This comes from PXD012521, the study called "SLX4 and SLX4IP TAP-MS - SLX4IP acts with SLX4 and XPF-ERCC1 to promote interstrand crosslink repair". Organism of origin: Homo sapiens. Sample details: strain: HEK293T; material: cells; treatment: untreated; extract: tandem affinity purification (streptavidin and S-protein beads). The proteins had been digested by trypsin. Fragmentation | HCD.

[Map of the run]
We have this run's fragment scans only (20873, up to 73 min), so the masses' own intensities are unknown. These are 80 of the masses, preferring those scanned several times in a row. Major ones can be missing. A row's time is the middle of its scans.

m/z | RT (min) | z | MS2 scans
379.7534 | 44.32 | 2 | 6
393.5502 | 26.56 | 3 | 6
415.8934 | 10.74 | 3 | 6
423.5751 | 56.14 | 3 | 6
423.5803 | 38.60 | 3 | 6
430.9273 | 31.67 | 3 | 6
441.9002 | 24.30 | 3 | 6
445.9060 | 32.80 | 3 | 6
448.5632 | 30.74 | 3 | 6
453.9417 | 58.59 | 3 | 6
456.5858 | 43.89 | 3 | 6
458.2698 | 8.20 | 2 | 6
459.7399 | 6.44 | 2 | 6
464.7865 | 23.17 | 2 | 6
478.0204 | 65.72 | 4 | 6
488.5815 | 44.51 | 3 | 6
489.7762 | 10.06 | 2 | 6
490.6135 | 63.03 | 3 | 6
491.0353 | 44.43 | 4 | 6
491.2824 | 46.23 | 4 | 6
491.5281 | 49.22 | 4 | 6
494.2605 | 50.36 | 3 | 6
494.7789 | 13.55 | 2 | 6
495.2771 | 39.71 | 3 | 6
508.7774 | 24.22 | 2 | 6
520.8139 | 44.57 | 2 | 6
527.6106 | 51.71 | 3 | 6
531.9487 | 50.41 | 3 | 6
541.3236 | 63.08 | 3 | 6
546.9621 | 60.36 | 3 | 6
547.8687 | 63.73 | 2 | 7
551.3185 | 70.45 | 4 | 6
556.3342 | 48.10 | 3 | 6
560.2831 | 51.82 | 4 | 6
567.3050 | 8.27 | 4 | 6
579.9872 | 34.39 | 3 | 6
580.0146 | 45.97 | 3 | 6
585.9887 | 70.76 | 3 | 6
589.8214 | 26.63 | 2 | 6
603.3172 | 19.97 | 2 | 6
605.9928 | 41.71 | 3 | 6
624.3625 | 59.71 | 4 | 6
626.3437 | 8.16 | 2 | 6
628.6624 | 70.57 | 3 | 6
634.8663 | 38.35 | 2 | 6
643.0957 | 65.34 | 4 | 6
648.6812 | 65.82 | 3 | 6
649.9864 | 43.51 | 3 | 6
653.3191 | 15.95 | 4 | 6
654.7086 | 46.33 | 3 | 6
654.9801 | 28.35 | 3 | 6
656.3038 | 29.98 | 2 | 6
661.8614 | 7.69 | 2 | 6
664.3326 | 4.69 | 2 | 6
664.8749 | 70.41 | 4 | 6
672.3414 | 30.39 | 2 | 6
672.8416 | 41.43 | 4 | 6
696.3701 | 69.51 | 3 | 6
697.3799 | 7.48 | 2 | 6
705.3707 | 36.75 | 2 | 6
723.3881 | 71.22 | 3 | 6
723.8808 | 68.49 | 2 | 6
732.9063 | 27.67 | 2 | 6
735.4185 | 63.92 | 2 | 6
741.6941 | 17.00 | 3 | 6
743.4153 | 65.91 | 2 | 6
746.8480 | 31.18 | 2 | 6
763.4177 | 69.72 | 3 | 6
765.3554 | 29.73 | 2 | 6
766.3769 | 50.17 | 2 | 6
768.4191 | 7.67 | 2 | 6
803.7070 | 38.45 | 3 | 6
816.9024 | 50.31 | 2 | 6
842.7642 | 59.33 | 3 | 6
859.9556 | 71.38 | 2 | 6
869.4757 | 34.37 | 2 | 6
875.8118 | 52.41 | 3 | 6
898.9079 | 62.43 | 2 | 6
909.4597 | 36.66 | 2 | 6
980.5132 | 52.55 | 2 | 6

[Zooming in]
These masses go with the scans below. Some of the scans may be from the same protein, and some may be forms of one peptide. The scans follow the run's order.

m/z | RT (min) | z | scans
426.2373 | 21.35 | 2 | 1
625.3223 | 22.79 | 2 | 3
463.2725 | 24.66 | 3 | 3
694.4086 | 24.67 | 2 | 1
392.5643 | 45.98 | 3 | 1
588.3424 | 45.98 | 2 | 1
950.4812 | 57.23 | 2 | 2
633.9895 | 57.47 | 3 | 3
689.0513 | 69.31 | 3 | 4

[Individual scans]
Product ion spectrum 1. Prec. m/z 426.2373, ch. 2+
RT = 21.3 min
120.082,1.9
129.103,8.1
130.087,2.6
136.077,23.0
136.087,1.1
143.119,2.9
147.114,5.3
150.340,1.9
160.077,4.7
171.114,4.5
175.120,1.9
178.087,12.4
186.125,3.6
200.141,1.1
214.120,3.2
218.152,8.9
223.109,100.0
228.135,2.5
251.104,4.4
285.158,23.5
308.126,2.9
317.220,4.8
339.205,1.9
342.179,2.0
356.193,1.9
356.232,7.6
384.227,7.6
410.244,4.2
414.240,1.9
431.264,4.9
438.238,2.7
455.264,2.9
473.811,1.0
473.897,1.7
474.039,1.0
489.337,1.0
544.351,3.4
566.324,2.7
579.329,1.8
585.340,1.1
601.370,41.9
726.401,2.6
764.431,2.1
Candidate sequences:
1. SYGLNVAK: very high
Peaks accounted for: 129.103 y1-H2O, 130.087 y1-NH3, 136.077 imm Y, 143.119 internal-GL-CO, 147.114 y1, 171.114 internal-GL, 186.125 internal-NV-CO, 200.141 y2-H2O, 214.120 internal-NV, 218.152 y2, 223.109 a2, 228.135 internal-LN, 251.104 b2, 285.158 internal-GLN, 308.126 b3, 317.220 y3, 384.227 internal-GLNV, 414.240 y4-NH3, 431.264 y4, 544.351 y5, 601.370 y6, 764.431 y7

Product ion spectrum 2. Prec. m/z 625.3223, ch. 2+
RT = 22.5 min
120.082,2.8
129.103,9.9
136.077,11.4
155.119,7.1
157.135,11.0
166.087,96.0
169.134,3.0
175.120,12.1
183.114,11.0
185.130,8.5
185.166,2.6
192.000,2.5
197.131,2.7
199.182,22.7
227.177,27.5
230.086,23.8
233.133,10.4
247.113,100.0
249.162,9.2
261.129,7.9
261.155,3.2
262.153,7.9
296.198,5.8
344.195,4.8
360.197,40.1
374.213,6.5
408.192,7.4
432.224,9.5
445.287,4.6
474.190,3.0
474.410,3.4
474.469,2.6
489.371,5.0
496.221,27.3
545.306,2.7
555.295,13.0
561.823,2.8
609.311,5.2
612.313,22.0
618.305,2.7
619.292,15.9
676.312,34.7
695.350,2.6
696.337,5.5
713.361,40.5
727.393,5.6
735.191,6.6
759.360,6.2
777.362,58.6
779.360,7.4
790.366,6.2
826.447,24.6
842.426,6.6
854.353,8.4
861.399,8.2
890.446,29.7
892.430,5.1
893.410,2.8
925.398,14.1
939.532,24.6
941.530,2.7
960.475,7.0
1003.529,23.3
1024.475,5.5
Candidate sequences:
1. VM(ox)IITGPNM(ox)GGK: very high
Peaks accounted for: 129.103 y1-H2O, 183.114 b2-CH4SO, 247.113 b2, 261.155 y3, 296.198 b3-CH4SO, 344.195 y4-CH4SO, 360.197 b3, 374.213 internal-M(ox)II, 408.192 y4, 555.295 y6-CH4SO, 612.313 y7-CH4SO, 619.292 y6, 676.312 y7, 713.361 y8-CH4SO, 777.362 y8, 826.447 y9-CH4SO, 890.446 y9, 939.532 y10-CH4SO, 1003.529 y10

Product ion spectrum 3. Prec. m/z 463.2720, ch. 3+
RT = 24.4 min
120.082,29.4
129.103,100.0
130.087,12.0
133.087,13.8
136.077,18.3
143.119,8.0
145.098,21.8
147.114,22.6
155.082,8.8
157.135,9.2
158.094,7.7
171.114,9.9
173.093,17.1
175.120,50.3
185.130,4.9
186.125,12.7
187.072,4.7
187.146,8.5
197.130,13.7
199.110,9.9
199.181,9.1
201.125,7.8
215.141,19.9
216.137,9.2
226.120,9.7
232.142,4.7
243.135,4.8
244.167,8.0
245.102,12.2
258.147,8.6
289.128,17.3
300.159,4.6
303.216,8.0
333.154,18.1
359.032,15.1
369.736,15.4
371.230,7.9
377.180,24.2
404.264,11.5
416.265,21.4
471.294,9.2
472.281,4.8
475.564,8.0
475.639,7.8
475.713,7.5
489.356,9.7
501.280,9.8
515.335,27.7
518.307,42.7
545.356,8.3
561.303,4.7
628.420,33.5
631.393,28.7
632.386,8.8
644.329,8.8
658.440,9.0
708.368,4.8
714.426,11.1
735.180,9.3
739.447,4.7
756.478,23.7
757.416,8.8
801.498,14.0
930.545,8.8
Candidate sequences:
1. SKELEGLINTKR: very high
Peaks accounted for: 158.094 y1-NH3, 173.093 b3++, 175.120 y1, 199.110 b2-NH3, 216.137 b2, 300.159 internal-LEG, 303.216 y2, 371.230 internal-KEL, 404.264 y3, 501.280 y4-NH3, 518.307 y4, 631.393 y5, 644.329 b6, 757.416 b7, 801.498 y7, 930.545 y8

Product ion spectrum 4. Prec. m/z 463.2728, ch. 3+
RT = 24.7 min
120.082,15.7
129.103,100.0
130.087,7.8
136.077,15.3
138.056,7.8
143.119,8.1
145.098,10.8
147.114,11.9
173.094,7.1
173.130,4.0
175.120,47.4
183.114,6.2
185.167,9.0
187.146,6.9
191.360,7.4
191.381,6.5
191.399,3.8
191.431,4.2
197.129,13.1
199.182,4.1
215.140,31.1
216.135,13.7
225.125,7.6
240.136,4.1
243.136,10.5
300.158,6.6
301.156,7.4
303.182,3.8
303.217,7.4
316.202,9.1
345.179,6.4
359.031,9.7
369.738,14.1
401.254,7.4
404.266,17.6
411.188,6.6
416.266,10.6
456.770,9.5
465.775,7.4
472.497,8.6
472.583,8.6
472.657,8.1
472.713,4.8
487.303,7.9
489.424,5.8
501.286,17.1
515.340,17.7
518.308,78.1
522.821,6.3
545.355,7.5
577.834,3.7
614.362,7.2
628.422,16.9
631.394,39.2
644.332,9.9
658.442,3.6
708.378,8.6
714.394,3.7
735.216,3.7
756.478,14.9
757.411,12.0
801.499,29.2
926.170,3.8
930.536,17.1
The same precursor as scan 3 and at about the same time. Shared peaks include scan 3's b7, y1, y2, y3, y4, y5, y7 and y8.
Candidate sequences:
1. SKELEGLINTKR: very high
Peaks accounted for: 173.094 b3++, 175.120 y1, 215.140 internal-EL-CO, 216.135 b2, 225.125 internal-EL-H2O, 243.136 internal-EL, 300.158 internal-LEG, 303.217 y2, 316.202 y5++, 345.179 b3, 401.254 y7++, 404.266 y3, 456.770 y8-H2O++, 465.775 y8++, 501.286 y4-NH3, 518.308 y4, 577.834 y10-H2O++, 614.362 y5-NH3, 631.394 y5, 644.332 b6, 757.411 b7, 801.499 y7, 930.536 y8

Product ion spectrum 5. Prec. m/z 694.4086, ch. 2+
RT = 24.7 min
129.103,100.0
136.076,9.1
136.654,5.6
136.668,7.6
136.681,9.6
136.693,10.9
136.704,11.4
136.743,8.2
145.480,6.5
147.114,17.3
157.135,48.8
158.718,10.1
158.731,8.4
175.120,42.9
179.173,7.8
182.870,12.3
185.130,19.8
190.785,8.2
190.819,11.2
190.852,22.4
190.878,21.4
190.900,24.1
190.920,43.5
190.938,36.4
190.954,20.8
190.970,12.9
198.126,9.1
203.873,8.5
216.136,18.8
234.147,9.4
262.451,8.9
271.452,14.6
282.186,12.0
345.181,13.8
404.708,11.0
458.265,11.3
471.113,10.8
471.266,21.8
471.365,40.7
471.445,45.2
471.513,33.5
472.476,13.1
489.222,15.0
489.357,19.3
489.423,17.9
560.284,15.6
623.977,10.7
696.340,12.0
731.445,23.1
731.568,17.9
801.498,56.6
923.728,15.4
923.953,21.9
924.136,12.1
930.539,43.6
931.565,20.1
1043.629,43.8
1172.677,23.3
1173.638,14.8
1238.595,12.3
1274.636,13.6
The same neutral mass as scan 4, at another charge and at about the same time. Shared peaks include that scan's b2, b3, y1, y7 and y8.
Candidate sequences:
1. SKELEGLINTKR: high
Peaks accounted for: 175.120 y1, 198.126 b2-H2O, 216.136 b2, 345.181 b3, 458.265 b4, 801.498 y7, 930.539 y8, 1043.629 y9, 1172.677 y10

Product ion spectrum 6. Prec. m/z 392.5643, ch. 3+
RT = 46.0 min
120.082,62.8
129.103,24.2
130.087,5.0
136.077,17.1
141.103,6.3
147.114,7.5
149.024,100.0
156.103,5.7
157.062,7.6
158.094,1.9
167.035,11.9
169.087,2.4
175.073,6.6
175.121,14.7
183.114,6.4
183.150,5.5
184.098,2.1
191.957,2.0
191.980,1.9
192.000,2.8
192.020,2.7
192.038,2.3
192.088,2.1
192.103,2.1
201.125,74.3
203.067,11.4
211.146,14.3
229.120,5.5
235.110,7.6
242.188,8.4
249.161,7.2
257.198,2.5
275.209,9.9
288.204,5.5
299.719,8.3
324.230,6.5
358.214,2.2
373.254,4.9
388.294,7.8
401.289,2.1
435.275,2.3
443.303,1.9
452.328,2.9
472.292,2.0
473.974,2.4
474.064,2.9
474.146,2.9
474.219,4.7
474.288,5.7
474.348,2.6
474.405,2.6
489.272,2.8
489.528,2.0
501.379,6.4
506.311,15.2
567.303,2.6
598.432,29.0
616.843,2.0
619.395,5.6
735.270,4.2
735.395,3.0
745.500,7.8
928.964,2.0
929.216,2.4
Candidate sequences:
1. DLSDFPLIKK: very high
Peaks accounted for: 120.082 imm F, 129.103 y1-H2O, 130.087 y1-NH3, 147.114 y1, 201.125 a2, 229.120 b2, 257.198 y2-H2O, 275.209 y2, 299.719 y5++, 324.230 internal-PLI, 358.214 internal-FPL, 373.254 y6++, 388.294 y3, 452.328 internal-PLIK, 474.288 y8++, 501.379 y4, 598.432 y5, 745.500 y6

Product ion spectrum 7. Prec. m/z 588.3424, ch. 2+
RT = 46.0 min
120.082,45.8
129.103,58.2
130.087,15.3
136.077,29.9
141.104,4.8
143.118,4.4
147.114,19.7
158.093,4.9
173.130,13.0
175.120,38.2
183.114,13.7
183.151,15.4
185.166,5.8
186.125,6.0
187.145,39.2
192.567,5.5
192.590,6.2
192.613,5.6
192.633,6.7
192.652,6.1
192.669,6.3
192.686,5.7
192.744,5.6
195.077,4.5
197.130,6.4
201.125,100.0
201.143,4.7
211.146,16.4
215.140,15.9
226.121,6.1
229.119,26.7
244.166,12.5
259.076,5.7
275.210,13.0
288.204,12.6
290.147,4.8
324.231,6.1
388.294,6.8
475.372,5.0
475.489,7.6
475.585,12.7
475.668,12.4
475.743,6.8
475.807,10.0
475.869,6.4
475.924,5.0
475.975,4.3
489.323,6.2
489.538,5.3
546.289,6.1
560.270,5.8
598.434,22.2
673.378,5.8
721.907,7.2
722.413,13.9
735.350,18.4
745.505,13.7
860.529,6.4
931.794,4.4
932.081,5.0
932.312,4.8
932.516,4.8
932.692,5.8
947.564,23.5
The same neutral mass as scan 6, in a different charge state and at about the same time. Recurring here: scan 6's b2, y1, y2, y3, y5 and y6.
Candidate sequences:
1. DLSDFPLIKK: very high
Peaks accounted for: 120.082 imm F, 129.103 y1-H2O, 130.087 y1-NH3, 147.114 y1, 201.125 a2, 229.119 b2, 275.210 y2, 324.231 internal-PLI, 388.294 y3, 598.434 y5, 745.505 y6, 860.529 y7, 947.564 y8

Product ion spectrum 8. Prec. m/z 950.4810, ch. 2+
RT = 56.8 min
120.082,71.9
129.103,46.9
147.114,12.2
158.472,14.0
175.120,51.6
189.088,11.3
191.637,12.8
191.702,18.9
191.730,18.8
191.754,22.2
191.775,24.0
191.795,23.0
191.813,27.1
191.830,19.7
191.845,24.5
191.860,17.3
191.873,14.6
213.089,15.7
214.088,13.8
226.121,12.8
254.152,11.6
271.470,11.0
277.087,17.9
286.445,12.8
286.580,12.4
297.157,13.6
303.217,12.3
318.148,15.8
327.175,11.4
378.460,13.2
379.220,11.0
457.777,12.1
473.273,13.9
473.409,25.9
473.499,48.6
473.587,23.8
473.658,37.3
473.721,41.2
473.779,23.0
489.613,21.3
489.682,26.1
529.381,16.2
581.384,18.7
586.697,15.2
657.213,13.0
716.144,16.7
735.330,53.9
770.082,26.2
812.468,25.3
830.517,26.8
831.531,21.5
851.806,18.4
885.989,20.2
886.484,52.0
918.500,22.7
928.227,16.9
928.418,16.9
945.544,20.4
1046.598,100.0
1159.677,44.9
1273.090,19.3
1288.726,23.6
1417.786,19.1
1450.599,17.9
Candidate sequences:
1. STFM(ox)EELTDTAEIIRK: very high
Peaks accounted for: 120.082 imm F, 129.103 y1-H2O, 147.114 y1, 189.088 b2, 303.217 y2, 318.148 b3-H2O, 473.273 y8++, 529.381 y4, 830.517 y7, 945.544 y8, 1046.598 y9, 1159.677 y10, 1288.726 y11

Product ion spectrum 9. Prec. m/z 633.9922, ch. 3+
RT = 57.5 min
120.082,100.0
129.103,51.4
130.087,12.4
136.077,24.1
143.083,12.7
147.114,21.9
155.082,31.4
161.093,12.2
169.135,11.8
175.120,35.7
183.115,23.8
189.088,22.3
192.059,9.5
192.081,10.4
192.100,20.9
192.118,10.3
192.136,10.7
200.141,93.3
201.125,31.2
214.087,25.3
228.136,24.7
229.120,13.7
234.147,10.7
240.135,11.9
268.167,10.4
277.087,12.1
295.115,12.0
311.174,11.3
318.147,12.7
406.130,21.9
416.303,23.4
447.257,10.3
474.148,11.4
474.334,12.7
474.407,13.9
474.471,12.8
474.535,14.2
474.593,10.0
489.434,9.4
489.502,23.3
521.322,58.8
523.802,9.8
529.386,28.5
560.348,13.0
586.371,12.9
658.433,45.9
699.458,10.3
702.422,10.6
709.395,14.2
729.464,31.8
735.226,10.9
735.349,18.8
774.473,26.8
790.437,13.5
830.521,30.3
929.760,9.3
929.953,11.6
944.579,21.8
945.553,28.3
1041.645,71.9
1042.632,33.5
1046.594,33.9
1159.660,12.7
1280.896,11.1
Same neutral mass as scan 8, in a different charge state. Shared peaks include that scan's b2, y1, y4, y7, y8, y9 and y10.
Candidate sequences:
1. STFM(ox)EELTDTAEIIRK: very high
Peaks accounted for: 120.082 imm F, 129.103 y1-H2O, 130.087 y1-NH3, 147.114 y1, 161.093 a2, 189.088 b2, 200.141 y3-NH3++, 318.147 b3-H2O, 406.130 internal-M(ox)EE, 416.303 y3, 523.802 y9++, 529.386 y4, 658.433 y5, 709.395 y12++, 729.464 y6, 830.521 y7, 945.553 y8, 1046.594 y9, 1159.660 y10

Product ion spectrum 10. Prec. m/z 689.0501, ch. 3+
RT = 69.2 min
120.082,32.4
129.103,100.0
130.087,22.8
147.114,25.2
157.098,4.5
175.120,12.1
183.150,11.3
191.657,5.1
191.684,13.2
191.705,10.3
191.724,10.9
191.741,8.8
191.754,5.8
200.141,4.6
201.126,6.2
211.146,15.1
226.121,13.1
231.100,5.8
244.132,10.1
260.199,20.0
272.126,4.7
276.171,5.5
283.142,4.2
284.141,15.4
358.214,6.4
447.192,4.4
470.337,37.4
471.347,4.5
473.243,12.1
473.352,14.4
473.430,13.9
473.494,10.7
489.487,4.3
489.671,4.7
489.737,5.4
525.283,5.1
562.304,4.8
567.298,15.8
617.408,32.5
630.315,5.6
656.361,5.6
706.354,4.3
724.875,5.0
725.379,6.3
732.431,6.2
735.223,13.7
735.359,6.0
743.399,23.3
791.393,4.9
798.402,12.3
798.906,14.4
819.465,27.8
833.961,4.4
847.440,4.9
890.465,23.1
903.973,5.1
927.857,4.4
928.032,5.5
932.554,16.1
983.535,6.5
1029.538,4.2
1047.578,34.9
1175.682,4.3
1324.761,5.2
Candidate sequences:
1. VGDKTELFKDLSDFPLIK: very high
Peaks accounted for: 120.082 imm F, 129.103 a2, 130.087 y1-NH3, 147.114 y1, 157.098 b2, 183.150 internal-PL-CO, 201.126 internal-LS, 211.146 internal-PL, 231.100 internal-TE, 244.132 a3, 260.199 y2, 272.126 b3, 276.171 internal-FK, 358.214 internal-FPL, 447.192 internal-SDFP, 470.337 y4, 473.243 internal-DFPL, 567.298 b10++, 617.408 y5, 630.315 b6, 724.875 b13++, 725.379 b7-H2O, 732.431 y6, 743.399 b7, 798.402 b14++, 798.906 b14++ M+1, 819.465 y7, 890.465 b8, 932.554 y8, 983.535 y17++, 1047.578 y9, 1175.682 y10

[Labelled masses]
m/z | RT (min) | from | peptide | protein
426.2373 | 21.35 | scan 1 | SYGLNVAK | MSH3
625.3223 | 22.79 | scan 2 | VM(ox)IITGPNM(ox)GGK | MSH3
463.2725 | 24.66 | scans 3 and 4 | SKELEGLINTKR | MSH3
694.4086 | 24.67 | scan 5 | SKELEGLINTKR | MSH3
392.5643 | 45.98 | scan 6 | DLSDFPLIKK | MSH3
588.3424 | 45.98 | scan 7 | DLSDFPLIKK | MSH3
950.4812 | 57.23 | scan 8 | STFM(ox)EELTDTAEIIRK | MSH3
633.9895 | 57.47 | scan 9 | STFM(ox)EELTDTAEIIRK | MSH3
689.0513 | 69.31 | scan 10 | VGDKTELFKDLSDFPLIK | MSH3

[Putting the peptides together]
- Scans 1, 2, 3, 4, 5, 6, 7, 8, 9 and 10: 6 peptides of DNA mismatch repair protein Msh3 (MSH3, P20585). These scans cover residues 696-714, 891-902, 950-965, 1067-1074 and 1090-1101 of its 1137 residues.